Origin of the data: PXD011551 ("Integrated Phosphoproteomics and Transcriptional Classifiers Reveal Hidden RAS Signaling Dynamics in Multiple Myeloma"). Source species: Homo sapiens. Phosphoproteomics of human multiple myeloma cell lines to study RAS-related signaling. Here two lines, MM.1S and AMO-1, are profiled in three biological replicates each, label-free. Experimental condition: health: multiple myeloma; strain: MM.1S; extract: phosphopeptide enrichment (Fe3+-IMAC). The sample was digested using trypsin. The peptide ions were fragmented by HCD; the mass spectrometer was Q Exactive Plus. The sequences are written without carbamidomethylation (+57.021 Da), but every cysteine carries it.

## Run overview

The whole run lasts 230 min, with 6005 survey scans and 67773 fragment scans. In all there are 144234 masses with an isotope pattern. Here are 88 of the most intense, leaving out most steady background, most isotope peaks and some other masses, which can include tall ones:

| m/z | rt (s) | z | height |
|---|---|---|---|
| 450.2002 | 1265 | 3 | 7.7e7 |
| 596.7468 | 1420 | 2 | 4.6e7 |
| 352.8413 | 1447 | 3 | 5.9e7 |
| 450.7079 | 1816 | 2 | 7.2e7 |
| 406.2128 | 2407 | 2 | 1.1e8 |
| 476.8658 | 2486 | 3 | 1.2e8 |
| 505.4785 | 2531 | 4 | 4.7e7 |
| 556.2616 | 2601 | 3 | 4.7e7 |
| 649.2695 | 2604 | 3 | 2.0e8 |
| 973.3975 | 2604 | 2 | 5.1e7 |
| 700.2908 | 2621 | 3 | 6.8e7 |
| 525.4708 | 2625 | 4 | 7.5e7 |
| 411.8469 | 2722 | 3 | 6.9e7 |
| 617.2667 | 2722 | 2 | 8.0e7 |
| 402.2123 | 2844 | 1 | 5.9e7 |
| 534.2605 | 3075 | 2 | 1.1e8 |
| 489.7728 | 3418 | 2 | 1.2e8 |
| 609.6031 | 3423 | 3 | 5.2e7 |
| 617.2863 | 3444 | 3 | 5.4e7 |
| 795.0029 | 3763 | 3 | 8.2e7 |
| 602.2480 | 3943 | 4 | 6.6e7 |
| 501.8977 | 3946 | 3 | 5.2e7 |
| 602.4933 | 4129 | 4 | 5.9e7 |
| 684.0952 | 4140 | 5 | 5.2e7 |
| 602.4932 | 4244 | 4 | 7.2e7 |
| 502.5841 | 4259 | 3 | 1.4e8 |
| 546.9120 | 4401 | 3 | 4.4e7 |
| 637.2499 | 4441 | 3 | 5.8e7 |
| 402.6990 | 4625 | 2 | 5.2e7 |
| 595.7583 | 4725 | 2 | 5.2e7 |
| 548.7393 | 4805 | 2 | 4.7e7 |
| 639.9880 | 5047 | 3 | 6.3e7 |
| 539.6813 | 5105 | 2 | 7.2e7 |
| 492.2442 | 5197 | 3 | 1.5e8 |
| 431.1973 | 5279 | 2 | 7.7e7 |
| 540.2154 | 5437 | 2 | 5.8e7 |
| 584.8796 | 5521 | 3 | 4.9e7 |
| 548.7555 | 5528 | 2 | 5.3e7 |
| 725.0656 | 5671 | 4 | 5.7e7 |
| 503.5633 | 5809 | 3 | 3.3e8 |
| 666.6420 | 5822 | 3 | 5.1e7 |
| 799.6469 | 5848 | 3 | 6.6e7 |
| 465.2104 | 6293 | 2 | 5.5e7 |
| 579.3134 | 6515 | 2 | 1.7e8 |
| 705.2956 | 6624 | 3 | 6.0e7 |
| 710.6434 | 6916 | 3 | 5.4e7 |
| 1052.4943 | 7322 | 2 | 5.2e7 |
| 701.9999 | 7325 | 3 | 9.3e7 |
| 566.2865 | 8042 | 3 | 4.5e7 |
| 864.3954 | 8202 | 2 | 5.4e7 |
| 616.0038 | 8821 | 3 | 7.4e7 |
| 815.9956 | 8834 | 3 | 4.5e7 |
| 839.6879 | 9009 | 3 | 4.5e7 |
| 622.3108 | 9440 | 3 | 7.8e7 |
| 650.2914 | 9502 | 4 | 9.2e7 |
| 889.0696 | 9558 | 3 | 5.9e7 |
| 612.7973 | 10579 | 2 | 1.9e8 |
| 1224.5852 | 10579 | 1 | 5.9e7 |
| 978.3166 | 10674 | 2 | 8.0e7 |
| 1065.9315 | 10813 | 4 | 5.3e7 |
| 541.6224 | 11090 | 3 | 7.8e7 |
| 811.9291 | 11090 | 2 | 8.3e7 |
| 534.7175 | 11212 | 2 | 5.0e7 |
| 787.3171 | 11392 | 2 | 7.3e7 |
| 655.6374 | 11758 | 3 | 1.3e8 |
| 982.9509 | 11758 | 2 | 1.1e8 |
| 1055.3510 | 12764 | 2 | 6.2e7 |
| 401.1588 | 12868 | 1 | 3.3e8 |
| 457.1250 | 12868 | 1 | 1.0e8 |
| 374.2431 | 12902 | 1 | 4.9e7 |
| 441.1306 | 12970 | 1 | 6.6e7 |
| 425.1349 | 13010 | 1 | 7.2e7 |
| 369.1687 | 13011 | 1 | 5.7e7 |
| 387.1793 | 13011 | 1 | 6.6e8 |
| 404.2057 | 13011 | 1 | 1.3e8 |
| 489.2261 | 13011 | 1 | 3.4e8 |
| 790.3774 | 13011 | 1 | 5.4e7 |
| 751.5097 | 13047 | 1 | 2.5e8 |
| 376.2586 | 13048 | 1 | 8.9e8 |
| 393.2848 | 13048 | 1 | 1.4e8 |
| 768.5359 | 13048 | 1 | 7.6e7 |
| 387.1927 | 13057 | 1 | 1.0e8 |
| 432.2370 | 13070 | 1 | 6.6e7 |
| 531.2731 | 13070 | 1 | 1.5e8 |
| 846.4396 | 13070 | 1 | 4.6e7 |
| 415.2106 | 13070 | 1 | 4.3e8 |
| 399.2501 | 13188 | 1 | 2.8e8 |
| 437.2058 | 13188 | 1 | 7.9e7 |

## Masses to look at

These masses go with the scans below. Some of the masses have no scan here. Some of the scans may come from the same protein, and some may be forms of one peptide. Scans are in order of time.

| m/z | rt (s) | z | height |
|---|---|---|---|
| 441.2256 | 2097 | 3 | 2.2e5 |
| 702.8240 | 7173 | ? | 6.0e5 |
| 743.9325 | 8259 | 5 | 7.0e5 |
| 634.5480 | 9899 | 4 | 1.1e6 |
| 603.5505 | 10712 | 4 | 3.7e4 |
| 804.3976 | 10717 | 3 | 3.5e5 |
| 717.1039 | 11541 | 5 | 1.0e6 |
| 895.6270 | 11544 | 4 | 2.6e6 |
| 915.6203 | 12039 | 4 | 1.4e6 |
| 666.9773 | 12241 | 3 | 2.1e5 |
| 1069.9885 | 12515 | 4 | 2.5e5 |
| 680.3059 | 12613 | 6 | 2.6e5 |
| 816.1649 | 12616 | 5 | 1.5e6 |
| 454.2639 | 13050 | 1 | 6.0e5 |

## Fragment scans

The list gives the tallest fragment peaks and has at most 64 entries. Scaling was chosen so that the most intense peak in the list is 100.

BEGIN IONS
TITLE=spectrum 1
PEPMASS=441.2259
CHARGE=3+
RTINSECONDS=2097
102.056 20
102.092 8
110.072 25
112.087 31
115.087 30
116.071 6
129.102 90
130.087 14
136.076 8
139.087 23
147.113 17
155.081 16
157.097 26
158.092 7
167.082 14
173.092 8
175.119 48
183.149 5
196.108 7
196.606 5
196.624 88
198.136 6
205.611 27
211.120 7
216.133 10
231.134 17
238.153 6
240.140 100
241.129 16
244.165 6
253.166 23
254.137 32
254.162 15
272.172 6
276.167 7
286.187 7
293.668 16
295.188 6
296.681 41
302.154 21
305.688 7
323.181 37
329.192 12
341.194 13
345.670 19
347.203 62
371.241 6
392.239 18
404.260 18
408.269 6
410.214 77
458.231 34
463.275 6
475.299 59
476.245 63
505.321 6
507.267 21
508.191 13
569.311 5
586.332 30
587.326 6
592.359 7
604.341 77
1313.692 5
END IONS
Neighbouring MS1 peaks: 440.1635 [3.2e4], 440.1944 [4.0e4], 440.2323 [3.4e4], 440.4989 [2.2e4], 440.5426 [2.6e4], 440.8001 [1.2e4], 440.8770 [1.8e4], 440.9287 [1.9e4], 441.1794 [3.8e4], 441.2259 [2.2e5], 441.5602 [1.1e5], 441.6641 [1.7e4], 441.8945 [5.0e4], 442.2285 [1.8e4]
Ranking:
* SPRS[Phospho]PLEATRK [likely]
* S[Phospho]PRSPLEATRK [unlikely]
Too few site-determining ions to place the modification firmly.
Fragment matches, assuming the first: 102.056 [immonium E], 112.087 [immonium R-NH3], 129.102 [y1-H2O], 130.087 [y1-NH3], 147.113 [y1], 157.097 [a2], 167.082 [b2-H2O], 205.611 [b4-H3PO4++], 238.153 [y4++], 254.137 [b5-H3PO4++], 286.187 [y2-NH3], 293.668 [y5-H2O++], 323.181 [b3-H2O], 329.192 [internal-ATR], 341.194 [b3], 404.260 [y3], 410.214 [b4-H3PO4], 475.299 [y4], 507.267 [b5-H3PO4], 508.191 [b4], 586.332 [y5-H2O], 604.341 [y5]

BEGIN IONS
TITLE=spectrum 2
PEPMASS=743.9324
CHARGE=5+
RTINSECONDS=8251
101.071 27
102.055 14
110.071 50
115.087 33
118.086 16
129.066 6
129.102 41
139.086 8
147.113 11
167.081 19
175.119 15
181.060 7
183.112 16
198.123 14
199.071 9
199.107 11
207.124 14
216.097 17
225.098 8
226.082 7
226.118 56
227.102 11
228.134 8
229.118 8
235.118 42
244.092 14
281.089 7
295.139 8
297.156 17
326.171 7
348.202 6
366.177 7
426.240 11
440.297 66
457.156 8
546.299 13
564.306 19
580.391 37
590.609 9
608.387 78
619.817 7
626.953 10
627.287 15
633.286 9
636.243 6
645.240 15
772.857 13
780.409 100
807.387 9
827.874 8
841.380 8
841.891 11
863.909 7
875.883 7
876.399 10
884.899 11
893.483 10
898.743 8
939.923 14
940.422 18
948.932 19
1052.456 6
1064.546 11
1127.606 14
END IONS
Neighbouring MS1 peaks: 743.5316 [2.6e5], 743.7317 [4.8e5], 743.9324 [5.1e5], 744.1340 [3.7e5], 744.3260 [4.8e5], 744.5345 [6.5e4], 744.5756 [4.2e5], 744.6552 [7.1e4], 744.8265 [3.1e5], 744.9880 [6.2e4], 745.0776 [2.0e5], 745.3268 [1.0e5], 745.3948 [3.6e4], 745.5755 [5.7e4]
Ranking:
* RLLGPAPEDDGGHNDHSQPQASQDQDSHTLS[Phospho]PQV picked at isotope +2 [possible]
* RLLGPAPEDDGGHNDHSQPQASQDQDS[Phospho]HTLSPQV picked at isotope +2 [unlikely]
* RLLGPAPEDDGGHNDHSQPQAS[Phospho]QDQDSHTLSPQV picked at isotope +2 [unlikely]
Too few site-determining ions to place the modification firmly.
Fragment matches, assuming the first: 101.071 [immonium Q], 102.055 [immonium E], 110.071 [immonium H], 118.086 [y1], 226.118 [internal-GPA], 228.134 [y2-H2O], 229.118 [y2-NH3], 297.156 [internal-PQA], 326.171 [y3-NH3], 440.297 [b4], 457.156 [internal-PEDD], 580.391 [a6], 608.387 [b6], 772.857 [b15++], 841.380 [b16++], 884.899 [b17++], 939.923 [b18-H2O++], 940.422 [b18-NH3++], 948.932 [b18++], 1064.546 [b10]

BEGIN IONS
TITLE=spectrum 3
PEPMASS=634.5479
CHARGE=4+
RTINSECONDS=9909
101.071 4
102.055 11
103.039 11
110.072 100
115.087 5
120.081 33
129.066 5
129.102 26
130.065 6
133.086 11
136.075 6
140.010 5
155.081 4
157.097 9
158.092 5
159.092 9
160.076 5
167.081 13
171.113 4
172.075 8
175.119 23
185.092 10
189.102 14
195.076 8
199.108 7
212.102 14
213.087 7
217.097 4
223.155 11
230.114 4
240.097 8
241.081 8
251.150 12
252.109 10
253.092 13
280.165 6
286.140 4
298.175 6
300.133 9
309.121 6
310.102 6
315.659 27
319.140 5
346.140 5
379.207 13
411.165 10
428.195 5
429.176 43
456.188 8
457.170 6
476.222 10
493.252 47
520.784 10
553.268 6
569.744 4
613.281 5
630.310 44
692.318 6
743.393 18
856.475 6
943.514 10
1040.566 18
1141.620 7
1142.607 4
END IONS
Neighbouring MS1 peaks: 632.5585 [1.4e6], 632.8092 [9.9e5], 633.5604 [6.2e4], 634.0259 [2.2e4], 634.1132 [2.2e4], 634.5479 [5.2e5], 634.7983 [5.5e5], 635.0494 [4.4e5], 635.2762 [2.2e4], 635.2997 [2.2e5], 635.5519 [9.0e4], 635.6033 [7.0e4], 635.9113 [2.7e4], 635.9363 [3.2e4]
Ranking:
* QES[Phospho]FEAEKDHITPSLLHNGFR [possible]
* QESFEAEKDHIT[Phospho]PSLLHNGFR [unlikely]
Too few site-determining ions to place the modification firmly.
Fragment matches, assuming the first: 101.071 [a1], 102.055 [immonium E], 110.072 [immonium H], 120.081 [immonium F], 157.097 [internal-PS-CO], 158.092 [y1-NH3], 167.081 [internal-PS-H2O], 171.113 [internal-TP-CO], 175.119 [y1], 185.092 [internal-PS], 199.108 [internal-TP], 223.155 [internal-HI-CO], 230.114 [a2], 240.097 [b2-H2O], 241.081 [b2-NH3], 251.150 [internal-HI], 252.109 [internal-HN], 253.092 [internal-DH], 280.165 [internal-PSL-H2O], 286.140 [internal-TPS], 298.175 [internal-PSL], 315.659 [y5++], 319.140 [internal-NGF], 379.207 [y3], 476.222 [y4-NH3], 493.252 [y4], 520.784 [y9++], 613.281 [y5-NH3], 630.310 [y5], 743.393 [y6], 856.475 [y7], 943.514 [y8], 1040.566 [y9], 1141.620 [y10]

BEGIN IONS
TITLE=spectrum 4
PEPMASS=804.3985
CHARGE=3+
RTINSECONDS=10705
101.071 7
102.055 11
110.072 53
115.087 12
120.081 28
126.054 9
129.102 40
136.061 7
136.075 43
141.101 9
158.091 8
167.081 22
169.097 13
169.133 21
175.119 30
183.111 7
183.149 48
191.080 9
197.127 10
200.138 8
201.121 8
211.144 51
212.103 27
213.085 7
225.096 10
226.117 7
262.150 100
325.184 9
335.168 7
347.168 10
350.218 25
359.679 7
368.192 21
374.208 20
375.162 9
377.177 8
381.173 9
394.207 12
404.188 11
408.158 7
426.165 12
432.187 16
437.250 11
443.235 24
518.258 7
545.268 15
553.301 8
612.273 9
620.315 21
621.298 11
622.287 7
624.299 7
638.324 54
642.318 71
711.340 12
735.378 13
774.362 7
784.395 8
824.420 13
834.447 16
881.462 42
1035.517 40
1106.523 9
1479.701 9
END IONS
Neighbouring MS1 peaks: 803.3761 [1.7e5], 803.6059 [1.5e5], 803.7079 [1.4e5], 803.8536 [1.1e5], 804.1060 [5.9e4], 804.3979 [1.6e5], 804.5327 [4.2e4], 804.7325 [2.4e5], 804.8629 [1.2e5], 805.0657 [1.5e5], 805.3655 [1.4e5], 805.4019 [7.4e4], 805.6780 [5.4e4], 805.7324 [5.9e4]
Ranking:
* VLHSSNPVPLYAPNLS[Phospho]PPADSR [confident]
Fragment matches: 110.072 [immonium H], 136.075 [immonium Y], 141.101 [internal-AP-CO], 158.091 [y1-NH3], 169.097 [internal-AP], 169.133 [internal-PV-CO], 175.119 [y1], 183.149 [internal-PL-CO], 197.127 [internal-PV], 211.144 [internal-PL], 212.103 [internal-NP], 225.096 [internal-HS], 262.150 [y2], 350.218 [b3], 359.679 [b7-NH3++], 368.192 [b7++], 374.208 [internal-PLY], 377.177 [y3], 437.250 [b4], 545.268 [y5], 620.315 [b6-H2O], 621.298 [b6-NH3], 638.324 [b6], 642.318 [y6], 711.340 [y7-H3PO4], 735.378 [b7], 824.420 [y8-H3PO4], 834.447 [b8], 1035.517 [y10-H3PO4]

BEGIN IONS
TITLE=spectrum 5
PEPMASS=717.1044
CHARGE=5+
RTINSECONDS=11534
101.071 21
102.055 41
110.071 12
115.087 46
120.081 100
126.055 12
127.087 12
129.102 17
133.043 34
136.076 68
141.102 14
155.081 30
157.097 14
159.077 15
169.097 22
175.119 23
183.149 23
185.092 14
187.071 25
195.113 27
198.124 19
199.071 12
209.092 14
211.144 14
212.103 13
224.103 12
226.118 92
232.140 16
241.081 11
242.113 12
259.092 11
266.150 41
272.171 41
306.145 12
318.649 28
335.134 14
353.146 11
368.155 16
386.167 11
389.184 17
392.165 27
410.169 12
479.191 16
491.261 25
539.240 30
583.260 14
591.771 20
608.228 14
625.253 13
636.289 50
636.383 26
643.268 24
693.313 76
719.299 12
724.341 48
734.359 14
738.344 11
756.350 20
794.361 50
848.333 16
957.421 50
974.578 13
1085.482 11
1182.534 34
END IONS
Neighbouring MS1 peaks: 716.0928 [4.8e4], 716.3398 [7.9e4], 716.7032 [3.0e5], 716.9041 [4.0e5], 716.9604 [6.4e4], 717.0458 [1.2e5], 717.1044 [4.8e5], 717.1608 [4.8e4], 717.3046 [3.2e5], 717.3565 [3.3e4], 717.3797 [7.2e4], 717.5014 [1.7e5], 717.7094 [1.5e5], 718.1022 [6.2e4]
Ranking:
* QASTGSELCSPS[Phospho]PGSGSFGEEPPAPQYTGPFCGR picked at isotope +2 [unlikely]
* QASTGSELCS[Phospho]PSPGSGSFGEEPPAPQYTGPFCGR picked at isotope +2 [unlikely]
* QAS[Phospho]TGSELCSPSPGSGSFGEEPPAPQYTGPFCGR picked at isotope +2 [unlikely]
* QASTGS[Phospho]ELCSPSPGSGSFGEEPPAPQYTGPFCGR picked at isotope +2 [unlikely]
Too few site-determining ions to place the modification firmly.
Fragment matches, assuming the first: 101.071 [a1], 102.055 [immonium E], 120.081 [immonium F], 127.087 [internal-PG-CO], 133.043 [immonium C(cam)], 136.076 [immonium Y], 141.102 [internal-PA-CO], 155.081 [internal-PG], 157.097 [internal-SP-CO], 159.077 [internal-AS], 169.097 [internal-PA], 175.119 [y1], 185.092 [internal-SP], 187.071 [internal-GE], 195.113 [internal-PP], 198.124 [internal-PQ-CO], 224.103 [internal-PGS-H2O], 226.118 [internal-PQ], 232.140 [y2], 241.081 [internal-EE-H2O], 242.113 [internal-PGS], 259.092 [internal-EE], 266.150 [internal-PPA], 318.649 [y5++], 386.167 [internal-PGSGS], 389.184 [internal-PQY], 491.261 [internal-PPAPQ], 539.240 [y4], 583.260 [y10-NH3++], 591.771 [y10++], 636.289 [y5], 643.268 [b7-H2O], 693.313 [y6], 724.341 [y13++], 756.350 [b8-H2O], 794.361 [y7], 957.421 [y8], 1085.482 [y9], 1182.534 [y10]

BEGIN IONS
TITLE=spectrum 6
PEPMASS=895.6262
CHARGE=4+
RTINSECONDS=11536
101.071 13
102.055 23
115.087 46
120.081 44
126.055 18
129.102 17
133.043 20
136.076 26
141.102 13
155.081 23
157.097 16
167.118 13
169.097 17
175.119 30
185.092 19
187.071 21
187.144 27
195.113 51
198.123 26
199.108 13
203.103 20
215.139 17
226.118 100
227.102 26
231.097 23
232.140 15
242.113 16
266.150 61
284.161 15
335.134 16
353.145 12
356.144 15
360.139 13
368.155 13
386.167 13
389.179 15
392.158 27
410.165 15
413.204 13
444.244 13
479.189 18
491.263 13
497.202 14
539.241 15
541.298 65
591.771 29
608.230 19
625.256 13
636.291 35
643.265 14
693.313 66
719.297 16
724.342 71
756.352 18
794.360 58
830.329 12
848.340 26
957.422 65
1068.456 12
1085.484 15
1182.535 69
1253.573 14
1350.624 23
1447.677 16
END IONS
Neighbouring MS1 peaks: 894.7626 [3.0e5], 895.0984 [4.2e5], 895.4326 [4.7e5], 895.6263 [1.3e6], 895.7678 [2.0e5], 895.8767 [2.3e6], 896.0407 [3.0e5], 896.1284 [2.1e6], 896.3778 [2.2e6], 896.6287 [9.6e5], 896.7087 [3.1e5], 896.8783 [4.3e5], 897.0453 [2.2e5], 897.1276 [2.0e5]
Ranking:
* QASTGSELCSPS[Phospho]PGSGSFGEEPPAPQYTGPFCGR [unlikely]
* QASTGSELCS[Phospho]PSPGSGSFGEEPPAPQYTGPFCGR [unlikely]
* QAS[Phospho]TGSELCSPSPGSGSFGEEPPAPQYTGPFCGR [unlikely]
* QASTGS[Phospho]ELCSPSPGSGSFGEEPPAPQYTGPFCGR [unlikely]
Too few site-determining ions to place the modification firmly.
Fragment matches, assuming the first: 101.071 [a1], 102.055 [immonium E], 120.081 [immonium F], 133.043 [immonium C(cam)], 136.076 [immonium Y], 141.102 [internal-PA-CO], 155.081 [internal-PG], 157.097 [internal-SP-CO], 167.118 [internal-PP-CO], 169.097 [internal-PA], 175.119 [y1], 185.092 [internal-SP], 187.071 [internal-GE], 195.113 [internal-PP], 198.123 [internal-PQ-CO], 199.108 [internal-EP-CO], 226.118 [internal-PQ], 227.102 [internal-EP], 232.140 [y2], 242.113 [internal-PGS], 266.150 [internal-PPA], 356.144 [internal-EEP], 386.167 [internal-PGSGS], 389.179 [internal-PQY], 491.263 [internal-PPAPQ], 539.241 [y4], 591.771 [y10++], 636.291 [y5], 643.265 [b7-H2O], 693.313 [y6], 724.342 [y13++], 756.352 [b8-H2O], 794.360 [y7], 957.422 [y8], 1068.456 [y9-NH3], 1085.484 [y9], 1182.535 [y10], 1253.573 [y11], 1350.624 [y12], 1447.677 [y13]

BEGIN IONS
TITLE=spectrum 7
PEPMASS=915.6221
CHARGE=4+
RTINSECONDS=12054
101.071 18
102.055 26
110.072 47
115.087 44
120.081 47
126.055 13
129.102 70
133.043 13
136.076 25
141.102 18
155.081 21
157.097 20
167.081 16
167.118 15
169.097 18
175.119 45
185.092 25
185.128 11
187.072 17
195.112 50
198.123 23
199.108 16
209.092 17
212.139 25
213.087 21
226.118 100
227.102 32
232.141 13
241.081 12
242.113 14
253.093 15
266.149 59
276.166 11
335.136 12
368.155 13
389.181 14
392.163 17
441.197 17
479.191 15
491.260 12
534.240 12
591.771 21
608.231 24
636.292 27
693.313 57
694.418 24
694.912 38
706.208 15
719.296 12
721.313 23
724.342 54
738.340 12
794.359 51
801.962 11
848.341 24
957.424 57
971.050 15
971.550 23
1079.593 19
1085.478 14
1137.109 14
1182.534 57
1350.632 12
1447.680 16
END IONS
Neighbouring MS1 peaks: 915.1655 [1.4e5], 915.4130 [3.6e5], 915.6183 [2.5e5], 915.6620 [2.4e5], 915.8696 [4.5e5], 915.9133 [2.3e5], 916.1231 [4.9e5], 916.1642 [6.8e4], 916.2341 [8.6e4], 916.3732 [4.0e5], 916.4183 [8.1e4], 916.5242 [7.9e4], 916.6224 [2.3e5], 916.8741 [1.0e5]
Ranking:
* QASTGSELCS[Phospho]PS[Phospho]PGSGSFGEEPPAPQYTGPFCGR [unlikely]
* QASTGS[Phospho]ELCS[Phospho]PSPGSGSFGEEPPAPQYTGPFCGR [unlikely]
* QAS[Phospho]TGSELCS[Phospho]PSPGSGSFGEEPPAPQYTGPFCGR [unlikely]
* QASTGS[Phospho]ELCSPS[Phospho]PGSGSFGEEPPAPQYTGPFCGR [unlikely]
Too few site-determining ions to place the modification firmly.
Fragment matches, assuming the first: 101.071 [a1], 102.055 [immonium E], 120.081 [immonium F], 133.043 [immonium C(cam)], 136.076 [immonium Y], 175.119 [y1], 232.141 [y2], 242.113 [internal-PGS], 266.149 [internal-PPA], 389.181 [internal-PQY], 491.260 [internal-PPAPQ], 534.240 [y9-H2O++], 591.771 [y10++], 636.292 [y5], 693.313 [y6], 724.342 [y13++], 794.359 [y7], 957.424 [y8], 1085.478 [y9], 1182.534 [y10], 1350.632 [y12], 1447.680 [y13]

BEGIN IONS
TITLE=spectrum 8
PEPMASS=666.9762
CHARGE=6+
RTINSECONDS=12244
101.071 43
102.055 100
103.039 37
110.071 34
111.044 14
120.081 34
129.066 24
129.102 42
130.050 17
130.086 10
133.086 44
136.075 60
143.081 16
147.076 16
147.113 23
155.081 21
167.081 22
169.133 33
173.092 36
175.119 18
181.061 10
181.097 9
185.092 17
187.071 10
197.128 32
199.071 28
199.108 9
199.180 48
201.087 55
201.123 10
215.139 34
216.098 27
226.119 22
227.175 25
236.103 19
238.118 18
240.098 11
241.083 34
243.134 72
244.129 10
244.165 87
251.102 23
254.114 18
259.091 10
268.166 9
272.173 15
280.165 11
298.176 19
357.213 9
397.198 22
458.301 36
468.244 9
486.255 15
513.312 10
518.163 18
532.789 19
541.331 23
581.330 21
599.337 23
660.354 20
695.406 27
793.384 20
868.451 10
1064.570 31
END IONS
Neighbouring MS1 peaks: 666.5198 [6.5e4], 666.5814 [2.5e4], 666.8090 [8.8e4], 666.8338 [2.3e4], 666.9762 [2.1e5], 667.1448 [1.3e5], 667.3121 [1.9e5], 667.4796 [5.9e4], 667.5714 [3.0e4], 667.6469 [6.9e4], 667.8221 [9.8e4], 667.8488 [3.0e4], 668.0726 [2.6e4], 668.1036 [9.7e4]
Ranking:
* LLTAAELLLDY[Phospho]DTGSEEAEEGAESSQEPVAHTVSEPK picked at isotope +1 [possible]
* LLTAAELLLDYDTGS[Phospho]EEAEEGAESSQEPVAHTVSEPK picked at isotope +1 [unlikely]
Too few site-determining ions to place the modification firmly.
Fragment matches, assuming the first: 101.071 [immonium Q], 102.055 [immonium E], 110.071 [immonium H], 129.102 [y1-H2O], 130.086 [y1-NH3], 136.075 [immonium Y], 147.113 [y1], 199.180 [a2], 226.119 [internal-TAA-H2O], 227.175 [b2], 244.129 [internal-TAA], 244.165 [y2], 268.166 [internal-PVA], 357.213 [internal-LTAA], 532.789 [y10++], 581.330 [b6-H2O], 599.337 [b6], 660.354 [y6], 868.451 [y8], 1064.570 [y10]

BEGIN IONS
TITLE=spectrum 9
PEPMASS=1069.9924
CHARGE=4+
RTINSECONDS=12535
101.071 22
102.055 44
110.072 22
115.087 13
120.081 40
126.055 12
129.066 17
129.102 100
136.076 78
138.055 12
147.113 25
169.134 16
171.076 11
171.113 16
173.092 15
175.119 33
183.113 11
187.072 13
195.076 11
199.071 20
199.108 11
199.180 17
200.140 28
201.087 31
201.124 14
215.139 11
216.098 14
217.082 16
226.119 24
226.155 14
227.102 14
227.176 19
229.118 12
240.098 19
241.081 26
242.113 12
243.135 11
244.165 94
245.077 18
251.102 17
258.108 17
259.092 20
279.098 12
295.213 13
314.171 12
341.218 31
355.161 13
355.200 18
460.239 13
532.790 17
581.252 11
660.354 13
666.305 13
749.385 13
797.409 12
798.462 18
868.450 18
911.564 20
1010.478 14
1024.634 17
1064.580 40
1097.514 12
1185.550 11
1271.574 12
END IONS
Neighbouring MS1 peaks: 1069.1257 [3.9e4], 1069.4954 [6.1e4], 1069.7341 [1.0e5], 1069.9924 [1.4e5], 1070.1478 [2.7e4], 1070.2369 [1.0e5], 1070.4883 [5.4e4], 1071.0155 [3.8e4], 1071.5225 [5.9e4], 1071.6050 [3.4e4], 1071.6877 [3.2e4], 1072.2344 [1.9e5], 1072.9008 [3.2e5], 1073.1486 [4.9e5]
Ranking:
* AKLLTAAELLLDYDTGS[Phospho]EEAEEGAESS[Phospho]QEPVAHTVSEPK picked at isotope +2 [unlikely]
* AKLLTAAELLLDYDTGS[Phospho]EEAEEGAES[Phospho]SQEPVAHTVSEPK picked at isotope +2 [unlikely]
* AKLLTAAELLLDYDT[Phospho]GSEEAEEGAESS[Phospho]QEPVAHTVSEPK picked at isotope +2 [unlikely]
* AKLLTAAELLLDYDT[Phospho]GSEEAEEGAES[Phospho]SQEPVAHTVSEPK picked at isotope +2 [unlikely]
Too few site-determining ions to place the modification firmly.
Fragment matches, assuming the first: 101.071 [immonium Q], 102.055 [immonium E], 110.072 [immonium H], 129.102 [y1-H2O], 136.076 [immonium Y], 147.113 [y1], 183.113 [b2-NH3], 200.140 [b2], 226.155 [y2-H2O], 240.098 [internal-EGA-H2O], 244.165 [y2], 258.108 [internal-EGA], 295.213 [b3-H2O], 314.171 [internal-AEL], 355.161 [internal-QEP], 355.200 [y3-H2O], 460.239 [y4], 532.790 [y10++], 660.354 [y6], 797.409 [y7], 798.462 [b8], 868.450 [y8], 911.564 [b9], 1024.634 [b10], 1064.580 [y10]

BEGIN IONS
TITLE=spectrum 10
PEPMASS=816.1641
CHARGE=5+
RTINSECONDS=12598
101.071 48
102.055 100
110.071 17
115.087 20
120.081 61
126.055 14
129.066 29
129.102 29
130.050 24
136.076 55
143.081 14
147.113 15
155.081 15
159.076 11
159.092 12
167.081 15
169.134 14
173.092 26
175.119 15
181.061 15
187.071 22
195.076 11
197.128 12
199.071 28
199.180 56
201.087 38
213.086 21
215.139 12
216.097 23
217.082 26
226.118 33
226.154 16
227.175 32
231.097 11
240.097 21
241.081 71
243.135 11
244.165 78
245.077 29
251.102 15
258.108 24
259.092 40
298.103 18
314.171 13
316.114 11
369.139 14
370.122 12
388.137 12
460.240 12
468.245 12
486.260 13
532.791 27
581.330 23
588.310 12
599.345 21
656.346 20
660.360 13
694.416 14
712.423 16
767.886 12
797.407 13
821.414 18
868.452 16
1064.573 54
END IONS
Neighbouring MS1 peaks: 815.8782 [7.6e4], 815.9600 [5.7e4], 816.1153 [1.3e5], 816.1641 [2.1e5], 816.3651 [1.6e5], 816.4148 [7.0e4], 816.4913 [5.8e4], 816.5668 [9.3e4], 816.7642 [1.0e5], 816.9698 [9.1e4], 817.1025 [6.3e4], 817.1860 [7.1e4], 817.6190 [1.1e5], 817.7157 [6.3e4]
Ranking:
* LLTAAELLLDYDTGS[Phospho]EEAEEGAES[Phospho]SQEPVAHTVSEPK picked at isotope +1 [unlikely]
* LLTAAELLLDYDTGS[Phospho]EEAEEGAESS[Phospho]QEPVAHTVSEPK picked at isotope +1 [unlikely]
* LLTAAELLLDYDTGSEEAEEGAES[Phospho]S[Phospho]QEPVAHTVSEPK picked at isotope +1 [unlikely]
* LLTAAELLLDYDT[Phospho]GSEEAEEGAES[Phospho]SQEPVAHTVSEPK picked at isotope +1 [unlikely]
Too few site-determining ions to place the modification firmly.
Fragment matches, assuming the first: 101.071 [immonium Q], 102.055 [immonium E], 110.071 [immonium H], 129.102 [y1-H2O], 136.076 [immonium Y], 147.113 [y1], 199.180 [a2], 226.154 [y2-H2O], 227.175 [b2], 240.097 [internal-EGA-H2O], 244.165 [y2], 258.108 [internal-EGA], 298.103 [internal-EEG-H2O], 314.171 [internal-AEL], 316.114 [internal-EEG], 460.240 [y4], 532.791 [y10++], 581.330 [b6-H2O], 588.310 [y11-H2O++], 599.345 [b6], 660.360 [y6], 694.416 [b7-H2O], 712.423 [b7], 797.407 [y7], 868.452 [y8], 1064.573 [y10]

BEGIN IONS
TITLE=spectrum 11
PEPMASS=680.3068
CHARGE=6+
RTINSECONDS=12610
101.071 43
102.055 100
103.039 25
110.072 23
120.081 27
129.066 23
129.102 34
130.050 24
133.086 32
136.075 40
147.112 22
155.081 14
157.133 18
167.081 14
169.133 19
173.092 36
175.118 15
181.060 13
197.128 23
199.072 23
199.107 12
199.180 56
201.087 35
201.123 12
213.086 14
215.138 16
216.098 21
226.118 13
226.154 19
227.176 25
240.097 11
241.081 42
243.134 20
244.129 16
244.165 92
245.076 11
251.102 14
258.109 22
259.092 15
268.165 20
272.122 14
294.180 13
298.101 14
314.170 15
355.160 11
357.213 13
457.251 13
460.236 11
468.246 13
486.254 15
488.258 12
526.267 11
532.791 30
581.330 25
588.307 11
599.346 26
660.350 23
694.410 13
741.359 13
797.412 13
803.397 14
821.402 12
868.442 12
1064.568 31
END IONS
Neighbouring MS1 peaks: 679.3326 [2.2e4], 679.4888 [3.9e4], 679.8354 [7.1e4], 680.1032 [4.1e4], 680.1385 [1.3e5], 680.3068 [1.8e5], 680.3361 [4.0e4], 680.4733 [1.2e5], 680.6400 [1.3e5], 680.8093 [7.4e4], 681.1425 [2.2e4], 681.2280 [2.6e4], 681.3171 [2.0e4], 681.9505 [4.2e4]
Ranking:
* LLT[Phospho]AAELLLDYDTGSEEAEEGAES[Phospho]SQEPVAHTVSEPK picked at isotope +1 [unlikely]
* LLT[Phospho]AAELLLDYDTGSEEAEEGAESS[Phospho]QEPVAHTVSEPK picked at isotope +1 [unlikely]
* LLTAAELLLDYDTGS[Phospho]EEAEEGAES[Phospho]SQEPVAHTVSEPK picked at isotope +1 [unlikely]
* LLTAAELLLDYDTGS[Phospho]EEAEEGAESS[Phospho]QEPVAHTVSEPK picked at isotope +1 [unlikely]
Too few site-determining ions to place the modification firmly.
Fragment matches, assuming the first: 101.071 [immonium Q], 102.055 [immonium E], 110.072 [immonium H], 129.102 [y1-H2O], 136.075 [immonium Y], 147.112 [y1], 199.180 [a2], 226.154 [y2-H2O], 227.176 [b2], 240.097 [internal-EGA-H2O], 244.165 [y2], 258.109 [internal-EGA], 268.165 [internal-PVA], 272.122 [internal-AAE], 314.170 [internal-AEL], 355.160 [internal-QEP], 460.236 [y4], 532.791 [y10++], 581.330 [b6-H3PO4], 588.307 [y11-H2O++], 660.350 [y6], 694.410 [b7-H3PO4], 797.412 [y7], 868.442 [y8], 1064.568 [y10]

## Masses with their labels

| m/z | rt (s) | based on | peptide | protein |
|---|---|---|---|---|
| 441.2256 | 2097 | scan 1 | SPRS[Phospho]PLEATRK (site uncertain) | ZNF592 |
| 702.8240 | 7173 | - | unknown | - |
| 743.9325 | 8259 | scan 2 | RLLGPAPEDDGGHNDHSQPQASQDQDSHTLS[Phospho]PQV picked at isotope +2 (only a guess) | ZNF592, if the peptide is right |
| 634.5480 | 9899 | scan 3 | QES[Phospho]FEAEKDHITPSLLHNGFR (site uncertain) | ZNF592 |
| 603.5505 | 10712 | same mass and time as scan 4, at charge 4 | VLHSSNPVPLYAPNLS[Phospho]PPADSR | ZNF592 |
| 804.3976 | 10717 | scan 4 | VLHSSNPVPLYAPNLS[Phospho]PPADSR | ZNF592 |
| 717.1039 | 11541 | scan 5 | QASTGSELCSPS[Phospho]PGSGSFGEEPPAPQYTGPFCGR picked at isotope +2 (only a guess) | SASH3, if the peptide is right |
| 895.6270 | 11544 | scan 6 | QASTGSELCSPS[Phospho]PGSGSFGEEPPAPQYTGPFCGR (only a guess) | SASH3, if the peptide is right |
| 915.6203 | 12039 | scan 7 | QASTGSELCS[Phospho]PS[Phospho]PGSGSFGEEPPAPQYTGPFCGR (only a guess) | SASH3, if the peptide is right |
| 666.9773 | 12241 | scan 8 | LLTAAELLLDY[Phospho]DTGSEEAEEGAESSQEPVAHTVSEPK picked at isotope +1 (only a guess) | SASH3, if the peptide is right |
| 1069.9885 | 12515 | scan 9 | AKLLTAAELLLDYDTGS[Phospho]EEAEEGAESS[Phospho]QEPVAHTVSEPK picked at isotope +2 (only a guess) | SASH3, if the peptide is right |
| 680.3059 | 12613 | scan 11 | LLT[Phospho]AAELLLDYDTGSEEAEEGAES[Phospho]SQEPVAHTVSEPK picked at isotope +1 (only a guess) | SASH3, if the peptide is right |
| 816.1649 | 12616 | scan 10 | LLTAAELLLDYDTGS[Phospho]EEAEEGAES[Phospho]SQEPVAHTVSEPK picked at isotope +1 (only a guess) | SASH3, if the peptide is right |
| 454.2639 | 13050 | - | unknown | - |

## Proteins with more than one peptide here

- Scans 1, 3 and 4: 3 peptides of Zinc finger protein 592 (ZNF592, Q92610). These scans cover residues 76-96, 331-341 and 558-579 of its 1267 residues. Scan 2 may belong here too.